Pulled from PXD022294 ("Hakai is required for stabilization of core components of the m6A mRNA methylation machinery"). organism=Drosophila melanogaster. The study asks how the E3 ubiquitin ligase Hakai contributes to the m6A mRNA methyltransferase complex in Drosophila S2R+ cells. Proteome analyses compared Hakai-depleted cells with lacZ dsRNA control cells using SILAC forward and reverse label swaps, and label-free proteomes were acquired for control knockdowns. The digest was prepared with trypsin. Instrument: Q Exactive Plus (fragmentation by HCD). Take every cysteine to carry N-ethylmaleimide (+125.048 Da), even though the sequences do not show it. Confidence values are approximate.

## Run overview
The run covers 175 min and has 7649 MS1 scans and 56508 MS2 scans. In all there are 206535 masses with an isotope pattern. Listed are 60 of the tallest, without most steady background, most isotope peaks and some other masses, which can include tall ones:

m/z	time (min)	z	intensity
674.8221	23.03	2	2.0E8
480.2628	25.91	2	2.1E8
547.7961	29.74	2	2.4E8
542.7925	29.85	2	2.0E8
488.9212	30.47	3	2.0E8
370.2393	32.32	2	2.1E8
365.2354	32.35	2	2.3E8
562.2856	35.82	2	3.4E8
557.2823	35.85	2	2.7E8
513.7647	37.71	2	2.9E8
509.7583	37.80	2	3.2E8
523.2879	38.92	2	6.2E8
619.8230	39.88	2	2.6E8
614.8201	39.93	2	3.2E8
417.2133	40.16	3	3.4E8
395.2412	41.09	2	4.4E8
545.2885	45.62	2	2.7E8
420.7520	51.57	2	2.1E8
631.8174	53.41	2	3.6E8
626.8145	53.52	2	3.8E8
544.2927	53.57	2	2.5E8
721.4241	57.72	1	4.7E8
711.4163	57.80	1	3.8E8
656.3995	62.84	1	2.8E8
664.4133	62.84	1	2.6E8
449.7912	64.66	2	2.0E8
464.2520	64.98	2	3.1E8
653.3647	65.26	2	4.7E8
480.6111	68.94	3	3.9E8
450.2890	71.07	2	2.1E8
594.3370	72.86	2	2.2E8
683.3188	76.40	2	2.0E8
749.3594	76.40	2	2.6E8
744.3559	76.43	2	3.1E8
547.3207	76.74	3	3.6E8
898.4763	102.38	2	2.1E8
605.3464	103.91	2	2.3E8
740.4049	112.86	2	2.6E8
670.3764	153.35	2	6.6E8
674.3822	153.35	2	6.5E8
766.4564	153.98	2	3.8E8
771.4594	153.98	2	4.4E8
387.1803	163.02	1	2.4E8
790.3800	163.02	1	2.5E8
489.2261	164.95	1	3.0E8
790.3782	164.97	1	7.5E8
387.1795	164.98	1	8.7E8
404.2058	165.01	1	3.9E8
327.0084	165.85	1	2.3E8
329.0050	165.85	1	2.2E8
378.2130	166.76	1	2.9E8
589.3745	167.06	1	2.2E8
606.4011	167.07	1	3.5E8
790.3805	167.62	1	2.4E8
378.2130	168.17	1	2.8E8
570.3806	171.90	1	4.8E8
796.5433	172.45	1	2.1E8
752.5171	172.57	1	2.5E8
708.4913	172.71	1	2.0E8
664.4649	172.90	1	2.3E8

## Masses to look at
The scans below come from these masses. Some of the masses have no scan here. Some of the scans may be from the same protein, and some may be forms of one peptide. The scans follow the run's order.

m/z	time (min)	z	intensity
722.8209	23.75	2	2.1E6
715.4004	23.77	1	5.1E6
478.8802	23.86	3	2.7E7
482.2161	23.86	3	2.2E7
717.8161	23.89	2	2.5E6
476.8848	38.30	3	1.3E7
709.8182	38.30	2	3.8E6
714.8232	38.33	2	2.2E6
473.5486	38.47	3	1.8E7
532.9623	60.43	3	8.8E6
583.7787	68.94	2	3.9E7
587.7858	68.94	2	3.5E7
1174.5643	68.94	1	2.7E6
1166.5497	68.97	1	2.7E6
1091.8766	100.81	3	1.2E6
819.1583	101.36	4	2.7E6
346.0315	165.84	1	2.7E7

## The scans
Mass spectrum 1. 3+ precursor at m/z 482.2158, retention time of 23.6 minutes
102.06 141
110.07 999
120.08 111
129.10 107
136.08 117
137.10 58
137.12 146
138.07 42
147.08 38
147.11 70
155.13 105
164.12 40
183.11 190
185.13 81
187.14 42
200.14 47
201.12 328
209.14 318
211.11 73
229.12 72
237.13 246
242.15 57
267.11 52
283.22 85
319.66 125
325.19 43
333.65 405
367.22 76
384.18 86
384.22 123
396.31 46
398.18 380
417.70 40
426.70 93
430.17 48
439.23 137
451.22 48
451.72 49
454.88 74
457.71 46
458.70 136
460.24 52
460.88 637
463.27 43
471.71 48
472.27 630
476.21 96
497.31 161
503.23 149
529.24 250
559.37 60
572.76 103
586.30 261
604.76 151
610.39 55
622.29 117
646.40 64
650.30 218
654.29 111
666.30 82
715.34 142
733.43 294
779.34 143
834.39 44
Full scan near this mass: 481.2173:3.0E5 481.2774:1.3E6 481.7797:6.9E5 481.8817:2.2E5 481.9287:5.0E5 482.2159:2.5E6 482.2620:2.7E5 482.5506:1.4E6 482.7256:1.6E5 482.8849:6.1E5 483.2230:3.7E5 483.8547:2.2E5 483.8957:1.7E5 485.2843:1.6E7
Ranking: {"HVYEHEFNM(ox)GR(+10)": "99%"}
From: Periodic tryptophan protein 1 homolog (nclb, A1Z8D0)
Fragment ions:
102.06 immonium E
110.07 immonium H
120.08 immonium F
136.08 immonium Y
185.13 y1
209.14 a2
237.13 b2
242.15 y2
267.11 internal EH
325.19 y3-CH4SO
333.65 b5 2+
398.18 b6 2+
426.70 y7-CH4SO 2+
430.17 internal YEH
439.23 y4-CH4SO
458.70 y7 2+
460.88 parent-CH4SO 3+
471.71 b7 2+
476.21 parent-H2O 3+
503.23 y4
529.24 b4
572.76 y9-CH4SO 2+
586.30 y5-CH4SO
604.76 y9 2+
622.29 y10-CH4SO 2+
650.30 y5
654.29 y10 2+
666.30 b5
715.34 y6-CH4SO
779.34 y6

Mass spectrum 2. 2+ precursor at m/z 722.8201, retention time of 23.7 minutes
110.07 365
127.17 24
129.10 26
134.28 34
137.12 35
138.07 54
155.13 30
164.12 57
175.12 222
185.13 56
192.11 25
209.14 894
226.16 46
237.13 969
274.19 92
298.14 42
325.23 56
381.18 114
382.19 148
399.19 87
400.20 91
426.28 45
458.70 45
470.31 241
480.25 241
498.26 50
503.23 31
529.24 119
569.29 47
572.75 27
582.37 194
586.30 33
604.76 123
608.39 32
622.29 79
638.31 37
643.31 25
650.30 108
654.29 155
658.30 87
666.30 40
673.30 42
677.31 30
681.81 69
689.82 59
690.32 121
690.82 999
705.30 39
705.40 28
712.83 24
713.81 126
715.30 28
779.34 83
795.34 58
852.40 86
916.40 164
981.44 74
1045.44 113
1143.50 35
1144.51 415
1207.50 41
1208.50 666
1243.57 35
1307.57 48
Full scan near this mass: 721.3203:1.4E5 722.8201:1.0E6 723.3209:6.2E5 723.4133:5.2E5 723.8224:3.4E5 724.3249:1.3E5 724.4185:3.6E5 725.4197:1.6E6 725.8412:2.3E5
The same neutral mass as scan 1, in a different charge state and at about the same time. The peaks in common include scan 1's b5, y1, y4, y5, y6, y7 2+, y9 2+ and y10 2+.
Ranking: {"HVYEHEFNM(ox)GR(+10)": "99%"}
From: Periodic tryptophan protein 1 homolog (nclb, A1Z8D0)
Fragment ions:
110.07 immonium H
185.13 y1
209.14 a2
237.13 b2
382.19 b3-H2O
400.20 b3
458.70 y7 2+
503.23 y4
529.24 b4
572.75 y9-CH4SO 2+
586.30 y5-CH4SO
604.76 y9 2+
622.29 y10-CH4SO 2+
638.31 a5
650.30 y5
654.29 y10 2+
666.30 b5
690.82 parent-CH4SO 2+
713.81 parent-H2O 2+
779.34 y6
795.34 b6
852.40 y7-CH4SO
916.40 y7
981.44 y8-CH4SO
1045.44 y8
1144.51 y9-CH4SO
1208.50 y9
1243.57 y10-CH4SO
1307.57 y10

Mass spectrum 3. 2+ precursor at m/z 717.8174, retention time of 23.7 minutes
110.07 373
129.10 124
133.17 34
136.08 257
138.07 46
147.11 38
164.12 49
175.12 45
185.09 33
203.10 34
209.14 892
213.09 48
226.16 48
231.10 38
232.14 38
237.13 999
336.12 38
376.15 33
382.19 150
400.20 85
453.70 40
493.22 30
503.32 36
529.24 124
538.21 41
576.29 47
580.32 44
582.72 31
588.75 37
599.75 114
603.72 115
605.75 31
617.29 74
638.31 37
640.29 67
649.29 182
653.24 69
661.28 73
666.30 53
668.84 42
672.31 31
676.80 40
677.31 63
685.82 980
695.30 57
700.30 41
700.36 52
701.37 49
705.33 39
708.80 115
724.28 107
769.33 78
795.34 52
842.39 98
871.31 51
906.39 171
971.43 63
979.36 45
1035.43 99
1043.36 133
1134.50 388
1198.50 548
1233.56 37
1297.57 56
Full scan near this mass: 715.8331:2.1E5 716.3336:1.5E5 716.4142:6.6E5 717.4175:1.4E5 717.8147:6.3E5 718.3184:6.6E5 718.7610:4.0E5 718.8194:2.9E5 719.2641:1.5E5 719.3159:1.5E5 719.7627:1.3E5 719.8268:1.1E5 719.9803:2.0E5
Against scan 1, this peptide measures about 10.01 Da lighter. The peaks in common include scan 1's b2, b4 and b5. Moved by the same mass: that scan's y1 to 175.12, y2 to 232.14, y4 to 493.22, y5 to 640.29, y6 to 769.33.
Ranking: {"HVYEHEFNM(ox)GR": "99%"}
From: Periodic tryptophan protein 1 homolog (nclb, A1Z8D0)
Fragment ions:
110.07 immonium H
136.08 immonium Y
175.12 y1
209.14 a2
232.14 y2
237.13 b2
382.19 b3-H2O
400.20 b3
453.70 y7 2+
493.22 y4
529.24 b4
576.29 y5-CH4SO
599.75 y9 2+
617.29 y10-CH4SO 2+
638.31 a5
640.29 y5
649.29 y10 2+
666.30 b5
685.82 parent-CH4SO 2+
705.33 y6-CH4SO
708.80 parent-H2O 2+
769.33 y6
795.34 b6
842.39 y7-CH4SO
906.39 y7
971.43 y8-CH4SO
1035.43 y8
1134.50 y9-CH4SO
1198.50 y9
1233.56 y10-CH4SO
1297.57 y10

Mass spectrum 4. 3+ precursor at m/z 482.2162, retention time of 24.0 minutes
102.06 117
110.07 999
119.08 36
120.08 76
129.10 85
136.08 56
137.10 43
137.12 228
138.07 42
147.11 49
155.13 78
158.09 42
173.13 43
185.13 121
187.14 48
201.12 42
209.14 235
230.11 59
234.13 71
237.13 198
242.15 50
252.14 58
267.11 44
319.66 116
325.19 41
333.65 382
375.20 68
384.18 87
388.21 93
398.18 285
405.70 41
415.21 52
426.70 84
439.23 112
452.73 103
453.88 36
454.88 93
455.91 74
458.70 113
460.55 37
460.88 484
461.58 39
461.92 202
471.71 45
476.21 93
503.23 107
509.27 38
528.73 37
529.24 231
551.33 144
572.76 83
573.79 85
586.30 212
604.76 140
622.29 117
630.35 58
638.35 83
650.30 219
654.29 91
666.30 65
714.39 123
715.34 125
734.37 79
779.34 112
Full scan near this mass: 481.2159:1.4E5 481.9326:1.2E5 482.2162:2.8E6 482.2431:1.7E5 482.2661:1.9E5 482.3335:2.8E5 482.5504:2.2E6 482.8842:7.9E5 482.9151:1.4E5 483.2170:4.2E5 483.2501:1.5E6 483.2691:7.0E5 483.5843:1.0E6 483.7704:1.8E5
Same neutral mass as scan 2, at another charge and at about the same time. The peaks in common include scan 2's b5, y1, y4, y5, y6, y7 2+, y9 2+ and y10 2+.
Ranking: {"HVYEHEFNM(ox)GR(+10)": "99%"}
From: Periodic tryptophan protein 1 homolog (nclb, A1Z8D0)
Fragment ions:
102.06 immonium E
110.07 immonium H
120.08 immonium F
136.08 immonium Y
185.13 y1
209.14 a2
237.13 b2
242.15 y2
267.11 internal EH
325.19 y3-CH4SO
333.65 b5 2+
398.18 b6 2+
426.70 y7-CH4SO 2+
439.23 y4-CH4SO
458.70 y7 2+
460.88 parent-CH4SO 3+
471.71 b7 2+
476.21 parent-H2O 3+
503.23 y4
528.73 b8 2+
529.24 b4
572.76 y9-CH4SO 2+
586.30 y5-CH4SO
604.76 y9 2+
622.29 y10-CH4SO 2+
650.30 y5
654.29 y10 2+
666.30 b5
715.34 y6-CH4SO
779.34 y6

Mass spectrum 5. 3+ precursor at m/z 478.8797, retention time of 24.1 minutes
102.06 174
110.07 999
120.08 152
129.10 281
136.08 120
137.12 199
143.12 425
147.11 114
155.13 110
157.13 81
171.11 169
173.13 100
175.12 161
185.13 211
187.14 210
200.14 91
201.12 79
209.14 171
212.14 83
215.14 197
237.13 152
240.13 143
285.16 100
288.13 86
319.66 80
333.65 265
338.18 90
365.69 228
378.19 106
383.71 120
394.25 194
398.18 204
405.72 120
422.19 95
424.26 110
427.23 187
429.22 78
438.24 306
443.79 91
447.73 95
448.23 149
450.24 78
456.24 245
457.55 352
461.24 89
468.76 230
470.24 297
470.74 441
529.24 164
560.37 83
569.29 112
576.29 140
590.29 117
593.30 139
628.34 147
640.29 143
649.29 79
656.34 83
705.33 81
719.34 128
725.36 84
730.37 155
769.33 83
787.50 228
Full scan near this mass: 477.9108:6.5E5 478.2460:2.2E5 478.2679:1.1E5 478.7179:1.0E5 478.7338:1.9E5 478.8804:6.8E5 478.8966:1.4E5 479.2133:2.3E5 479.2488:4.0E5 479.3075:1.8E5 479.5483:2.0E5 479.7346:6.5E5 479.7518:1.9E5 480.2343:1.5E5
The same neutral mass as scan 3, in a different charge state and at about the same time. Recurring here: scan 3's b2, b4, y1, y5, y6 and y10 2+.
Ranking: {"HVYEHEFNM(ox)GR": "99%"}
From: Periodic tryptophan protein 1 homolog (nclb, A1Z8D0)
Fragment ions:
102.06 immonium E
110.07 immonium H
120.08 immonium F
136.08 immonium Y
175.12 y1
209.14 a2
237.13 b2
333.65 b5 2+
398.18 b6 2+
429.22 y4-CH4SO
457.55 parent-CH4SO 3+
529.24 b4
576.29 y5-CH4SO
640.29 y5
649.29 y10 2+
705.33 y6-CH4SO
769.33 y6

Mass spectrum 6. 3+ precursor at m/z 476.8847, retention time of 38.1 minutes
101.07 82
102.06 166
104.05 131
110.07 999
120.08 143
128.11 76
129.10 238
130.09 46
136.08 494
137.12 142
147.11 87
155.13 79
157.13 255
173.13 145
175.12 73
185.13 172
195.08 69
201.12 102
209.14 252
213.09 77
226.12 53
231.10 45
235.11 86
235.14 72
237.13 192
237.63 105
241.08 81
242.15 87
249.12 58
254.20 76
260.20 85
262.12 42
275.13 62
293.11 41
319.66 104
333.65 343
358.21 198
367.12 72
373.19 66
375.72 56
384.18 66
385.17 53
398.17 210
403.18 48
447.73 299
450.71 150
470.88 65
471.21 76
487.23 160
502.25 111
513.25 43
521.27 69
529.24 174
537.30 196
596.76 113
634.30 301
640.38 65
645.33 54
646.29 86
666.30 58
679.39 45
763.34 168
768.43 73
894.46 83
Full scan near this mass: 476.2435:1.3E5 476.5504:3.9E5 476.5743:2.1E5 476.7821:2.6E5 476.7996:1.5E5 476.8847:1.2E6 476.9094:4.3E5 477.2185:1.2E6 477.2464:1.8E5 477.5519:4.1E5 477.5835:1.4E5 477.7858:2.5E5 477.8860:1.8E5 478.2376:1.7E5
Compared with scan 1, this peptide measures about 15.99 Da lighter. Recurring here: scan 1's b2, b4, b5, b5 2+, b6 2+, y1 and y2. Moved by the same mass, divided by the ion's charge: scan 1's y4 to 487.23, y5 to 634.30, y6 to 763.34, y7 2+ to 450.71, y9 2+ to 596.76.
Ranking: {"HVYEHEFNMGR(+10)": "99%"}
From: Periodic tryptophan protein 1 homolog (nclb, A1Z8D0)
Fragment ions:
102.06 immonium E
104.05 immonium M
110.07 immonium H
120.08 immonium F
136.08 immonium Y
185.13 y1
209.14 a2
237.13 b2
242.15 y2
262.12 internal FN
293.11 internal YE
333.65 b5 2+
373.19 y3
398.17 b6 2+
450.71 y7 2+
470.88 parent-H2O 3+
471.21 parent-NH3 3+
487.23 y4
529.24 b4
596.76 y9 2+
634.30 y5
646.29 y10 2+
666.30 b5
763.34 y6

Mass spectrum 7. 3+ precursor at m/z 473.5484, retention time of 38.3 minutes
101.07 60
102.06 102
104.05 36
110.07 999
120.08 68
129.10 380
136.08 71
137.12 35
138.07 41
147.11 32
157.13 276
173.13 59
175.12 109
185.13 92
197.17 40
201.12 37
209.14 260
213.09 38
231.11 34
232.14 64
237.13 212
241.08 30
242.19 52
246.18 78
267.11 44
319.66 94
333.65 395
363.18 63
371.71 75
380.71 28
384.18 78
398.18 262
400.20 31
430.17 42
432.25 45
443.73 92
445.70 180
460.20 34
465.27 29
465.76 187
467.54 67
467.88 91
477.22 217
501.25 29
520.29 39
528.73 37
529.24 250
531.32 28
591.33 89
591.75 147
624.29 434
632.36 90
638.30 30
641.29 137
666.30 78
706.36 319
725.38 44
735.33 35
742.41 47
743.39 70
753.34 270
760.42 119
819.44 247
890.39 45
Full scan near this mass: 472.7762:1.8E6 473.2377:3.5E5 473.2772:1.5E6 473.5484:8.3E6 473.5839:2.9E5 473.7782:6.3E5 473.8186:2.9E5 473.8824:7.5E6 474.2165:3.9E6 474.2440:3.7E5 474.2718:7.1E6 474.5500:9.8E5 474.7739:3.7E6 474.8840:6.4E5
Relative to scan 6, the neutral mass is about 10.01 Da lighter. The peaks in common include scan 6's b2, b4, b5, b5 2+ and b6 2+. Moved by the same mass: scan 6's y1 to 175.12, y2 to 232.14, y3 to 363.18, y4 to 477.22, y5 to 624.29.
Ranking: {"HVYEHEFNMGR": "99%"}
From: Periodic tryptophan protein 1 homolog (nclb, A1Z8D0)
Fragment ions:
102.06 immonium E
104.05 immonium M
110.07 immonium H
120.08 immonium F
136.08 immonium Y
175.12 y1
209.14 a2
232.14 y2
237.13 b2
267.11 internal EH
333.65 b5 2+
363.18 y3
398.18 b6 2+
400.20 b3
430.17 internal YEH
445.70 y7 2+
460.20 y4-NH3
467.54 parent-H2O 3+
467.88 parent-NH3 3+
477.22 y4
501.25 a4
528.73 b8 2+
529.24 b4
591.75 y9 2+
624.29 y5
638.30 a5
641.29 y10 2+
666.30 b5
735.33 y6-H2O
753.34 y6
890.39 y7

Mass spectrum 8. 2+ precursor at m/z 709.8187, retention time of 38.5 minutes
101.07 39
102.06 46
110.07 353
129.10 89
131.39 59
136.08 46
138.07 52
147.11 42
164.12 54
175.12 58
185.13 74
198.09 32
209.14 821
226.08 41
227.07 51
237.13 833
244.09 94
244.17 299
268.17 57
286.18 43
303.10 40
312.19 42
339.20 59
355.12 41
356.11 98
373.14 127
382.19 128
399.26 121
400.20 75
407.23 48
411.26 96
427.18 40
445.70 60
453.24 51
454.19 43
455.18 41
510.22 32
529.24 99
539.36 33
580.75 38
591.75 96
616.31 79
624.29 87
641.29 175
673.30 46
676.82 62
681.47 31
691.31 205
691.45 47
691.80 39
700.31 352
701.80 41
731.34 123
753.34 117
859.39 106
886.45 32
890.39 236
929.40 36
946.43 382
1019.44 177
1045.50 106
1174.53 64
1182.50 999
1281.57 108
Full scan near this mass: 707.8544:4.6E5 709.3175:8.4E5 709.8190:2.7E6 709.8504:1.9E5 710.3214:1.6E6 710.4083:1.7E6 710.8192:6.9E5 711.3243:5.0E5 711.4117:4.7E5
Same neutral mass as scan 7, in a different charge state and at about the same time. Recurring here: that scan's b4, y1, y5, y6, y7, y7 2+, y9 2+ and y10 2+.
Ranking: {"HVYEHEFNMGR": "99%"}
From: Periodic tryptophan protein 1 homolog (nclb, A1Z8D0)
Fragment ions:
102.06 immonium E
110.07 immonium H
136.08 immonium Y
175.12 y1
209.14 a2
237.13 b2
382.19 b3-H2O
400.20 b3
445.70 y7 2+
510.22 y8 2+
529.24 b4
591.75 y9 2+
624.29 y5
641.29 y10 2+
753.34 y6
890.39 y7
1019.44 y8
1182.50 y9
1281.57 y10

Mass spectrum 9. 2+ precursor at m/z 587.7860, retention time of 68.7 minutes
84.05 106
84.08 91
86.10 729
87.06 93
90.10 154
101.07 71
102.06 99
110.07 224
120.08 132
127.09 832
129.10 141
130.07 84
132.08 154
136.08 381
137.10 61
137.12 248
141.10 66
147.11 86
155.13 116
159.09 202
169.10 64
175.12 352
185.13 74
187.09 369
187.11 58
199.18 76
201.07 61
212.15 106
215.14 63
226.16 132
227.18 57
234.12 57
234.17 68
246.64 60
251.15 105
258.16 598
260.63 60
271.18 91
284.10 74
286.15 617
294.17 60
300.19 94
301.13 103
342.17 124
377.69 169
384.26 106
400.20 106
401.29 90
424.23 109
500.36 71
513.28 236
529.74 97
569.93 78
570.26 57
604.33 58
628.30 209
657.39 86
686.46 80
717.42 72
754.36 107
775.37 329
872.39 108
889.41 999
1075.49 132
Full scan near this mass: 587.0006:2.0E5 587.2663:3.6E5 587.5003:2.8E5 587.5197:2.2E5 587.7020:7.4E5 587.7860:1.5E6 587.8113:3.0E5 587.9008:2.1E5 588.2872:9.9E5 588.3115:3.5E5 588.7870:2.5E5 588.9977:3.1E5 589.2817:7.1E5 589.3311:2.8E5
Ranking: {"VWNFDGTEAK(+8)": "99%"}
From: Periodic tryptophan protein 1 homolog (nclb, A1Z8D0)
Fragment ions:
84.05 immonium E-H2O
87.06 immonium N
102.06 immonium E
120.08 immonium F
137.12 y1-H2O
155.13 y1
159.09 immonium W
226.16 y2
258.16 a2
286.15 b2
400.20 b3
513.28 y5
529.74 y9-NH3 2+
628.30 y6
775.37 y7
872.39 y8-NH3
889.41 y8
1075.49 y9

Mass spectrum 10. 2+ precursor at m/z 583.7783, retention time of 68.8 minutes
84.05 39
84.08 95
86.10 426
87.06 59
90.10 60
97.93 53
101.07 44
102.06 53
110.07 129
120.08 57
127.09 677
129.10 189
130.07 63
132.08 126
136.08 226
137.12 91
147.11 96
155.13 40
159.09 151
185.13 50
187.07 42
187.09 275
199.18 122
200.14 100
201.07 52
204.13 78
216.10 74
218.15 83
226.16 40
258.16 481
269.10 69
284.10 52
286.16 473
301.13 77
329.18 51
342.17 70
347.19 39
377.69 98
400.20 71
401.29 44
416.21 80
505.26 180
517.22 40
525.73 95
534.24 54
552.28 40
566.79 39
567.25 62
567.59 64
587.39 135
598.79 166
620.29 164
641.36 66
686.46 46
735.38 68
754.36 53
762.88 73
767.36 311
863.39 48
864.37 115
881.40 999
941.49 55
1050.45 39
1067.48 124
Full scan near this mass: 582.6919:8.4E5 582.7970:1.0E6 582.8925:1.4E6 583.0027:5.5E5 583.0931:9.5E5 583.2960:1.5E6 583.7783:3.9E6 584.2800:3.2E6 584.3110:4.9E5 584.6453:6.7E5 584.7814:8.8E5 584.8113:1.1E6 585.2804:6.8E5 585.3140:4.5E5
Compared with scan 9, the neutral mass is about 8.02 Da lighter. The peaks in common include that scan's b2 and b3. Moved by the same mass: scan 9's y1 to 147.11, y2 to 218.15, y5 to 505.26, y6 to 620.29, y7 to 767.36.
Ranking: {"VWNFDGTEAK": "99%"}
From: Periodic tryptophan protein 1 homolog (nclb, A1Z8D0)
Fragment ions:
84.05 immonium E-H2O
84.08 immonium K-NH3
87.06 immonium N
102.06 immonium E
120.08 immonium F
129.10 y1-H2O
147.11 y1
159.09 immonium W
200.14 y2-H2O
218.15 y2
258.16 a2
286.16 b2
301.13 internal WN
329.18 y3-H2O
347.19 y3
400.20 b3
505.26 y5
525.73 y9-NH3 2+
534.24 y9 2+
620.29 y6
767.36 y7
863.39 y8-H2O
864.37 y8-NH3
881.40 y8
1050.45 y9-NH3
1067.48 y9

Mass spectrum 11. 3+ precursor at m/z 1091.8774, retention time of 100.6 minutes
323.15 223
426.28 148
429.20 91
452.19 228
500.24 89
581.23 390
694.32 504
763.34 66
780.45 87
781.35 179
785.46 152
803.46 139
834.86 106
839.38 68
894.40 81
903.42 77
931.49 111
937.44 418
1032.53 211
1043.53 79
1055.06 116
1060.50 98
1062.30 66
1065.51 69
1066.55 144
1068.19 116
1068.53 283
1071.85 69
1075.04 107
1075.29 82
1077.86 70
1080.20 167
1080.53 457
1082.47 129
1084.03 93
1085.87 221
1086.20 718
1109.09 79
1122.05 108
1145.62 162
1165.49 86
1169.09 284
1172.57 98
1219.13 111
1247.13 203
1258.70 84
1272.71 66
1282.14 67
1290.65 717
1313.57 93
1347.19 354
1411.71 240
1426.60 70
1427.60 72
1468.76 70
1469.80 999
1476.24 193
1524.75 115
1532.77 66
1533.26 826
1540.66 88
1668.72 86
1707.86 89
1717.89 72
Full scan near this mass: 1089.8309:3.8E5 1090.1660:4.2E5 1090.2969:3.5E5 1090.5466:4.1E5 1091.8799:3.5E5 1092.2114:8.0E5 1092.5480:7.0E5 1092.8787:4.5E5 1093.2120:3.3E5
Ranking: {"AHNEEISGVCFNNQK(+8)PNLLTSTSTEGTLK(+8)": "99%"}
From: Periodic tryptophan protein 1 homolog (nclb, A1Z8D0)
Fragment ions:
323.15 b3
426.28 y4
452.19 b4
581.23 b5
694.32 b6
763.34 b7-H2O
781.35 b7
803.46 y15 2+
834.86 b14 2+
894.40 b15-NH3 2+
931.49 y9
937.44 b9
1032.53 y10
1055.06 y19 2+
1068.19 y28 3+
1068.53 y28 3+ iso1
1085.87 parent-H2O 3+
1086.20 parent-NH3 3+
1145.62 y11
1165.49 b10
1169.09 y20 2+
1247.13 y22 2+
1258.70 y12
1282.14 y23-NH3 2+
1290.65 y23 2+
1347.19 y24 2+
1411.71 y25 2+
1426.60 b12
1427.60 b12 iso1
1469.80 y14
1476.24 y26 2+
1524.75 y27-NH3 2+
1533.26 y27 2+
1540.66 b13
1668.72 b14

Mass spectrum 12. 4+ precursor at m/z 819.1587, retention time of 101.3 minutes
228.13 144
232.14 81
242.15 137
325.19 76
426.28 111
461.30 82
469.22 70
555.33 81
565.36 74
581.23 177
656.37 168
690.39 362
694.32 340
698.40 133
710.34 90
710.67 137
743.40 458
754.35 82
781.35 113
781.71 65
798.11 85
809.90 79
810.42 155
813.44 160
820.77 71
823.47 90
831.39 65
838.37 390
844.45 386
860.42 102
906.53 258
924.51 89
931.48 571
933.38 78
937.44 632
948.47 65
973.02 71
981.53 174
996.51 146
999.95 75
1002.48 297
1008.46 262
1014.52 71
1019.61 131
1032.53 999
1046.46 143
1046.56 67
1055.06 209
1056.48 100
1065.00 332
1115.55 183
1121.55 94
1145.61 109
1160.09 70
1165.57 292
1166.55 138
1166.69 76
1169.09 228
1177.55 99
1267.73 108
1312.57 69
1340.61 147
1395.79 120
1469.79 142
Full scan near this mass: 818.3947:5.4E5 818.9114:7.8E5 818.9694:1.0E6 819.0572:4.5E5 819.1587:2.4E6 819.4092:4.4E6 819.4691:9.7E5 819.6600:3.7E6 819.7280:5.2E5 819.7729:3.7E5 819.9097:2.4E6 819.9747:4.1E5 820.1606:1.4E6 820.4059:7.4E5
The same neutral mass as scan 11, in a different charge state. Recurring here: scan 11's b9, y4, y9, y10, y11, y14, y19 2+ and y20 2+.
Ranking: {"AHNEEISGVCFNNQK(+8)PNLLTSTSTEGTLK(+8)": "99%"}
From: Periodic tryptophan protein 1 homolog (nclb, A1Z8D0)
Fragment ions:
228.13 internal NL
325.19 internal PNL
426.28 y4
461.30 internal K(+8)PNL
469.22 b9 2+
555.33 y5
581.23 b5
656.37 y6
694.32 b6
710.34 b18 3+
710.67 b18 3+ iso1
743.40 y7
781.35 b7
781.71 b20 3+
838.37 b8
844.45 y8
924.51 y17 2+
931.48 y9
937.44 b9
973.02 y18-NH3 2+
981.53 y18 2+
999.95 b17-NH3 2+
1008.46 b17 2+
1014.52 y10-H2O
1032.53 y10
1055.06 y19 2+
1065.00 b18 2+
1121.55 b19 2+
1145.61 y11
1160.09 y20-H2O 2+
1169.09 y20 2+
1312.57 b11
1469.79 y14

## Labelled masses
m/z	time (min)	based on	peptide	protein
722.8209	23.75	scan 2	HVYEHEFNM(ox)GR(+10)	nclb
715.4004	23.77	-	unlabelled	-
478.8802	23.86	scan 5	HVYEHEFNM(ox)GR	nclb
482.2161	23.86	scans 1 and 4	HVYEHEFNM(ox)GR(+10)	nclb
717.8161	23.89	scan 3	HVYEHEFNM(ox)GR	nclb
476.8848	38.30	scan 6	HVYEHEFNMGR(+10)	nclb
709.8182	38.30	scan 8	HVYEHEFNMGR	nclb
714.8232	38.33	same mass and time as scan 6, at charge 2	HVYEHEFNMGR(+10)	nclb
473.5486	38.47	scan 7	HVYEHEFNMGR	nclb
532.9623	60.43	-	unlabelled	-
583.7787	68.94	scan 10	VWNFDGTEAK	nclb
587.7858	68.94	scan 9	VWNFDGTEAK(+8)	nclb
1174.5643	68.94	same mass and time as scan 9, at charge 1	VWNFDGTEAK(+8)	nclb
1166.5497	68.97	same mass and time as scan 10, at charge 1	VWNFDGTEAK	nclb
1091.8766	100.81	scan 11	AHNEEISGVCFNNQK(+8)PNLLTSTSTEGTLK(+8)	nclb
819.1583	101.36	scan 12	AHNEEISGVCFNNQK(+8)PNLLTSTSTEGTLK(+8)	nclb
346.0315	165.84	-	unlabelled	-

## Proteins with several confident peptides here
- Scans 1, 2, 3, 4, 5, 6, 7, 8, 9, 10, 11 and 12: 3 peptides of Periodic tryptophan protein 1 homolog (nclb, A1Z8D0). These scans cover residues 365-414 of its 459 residues.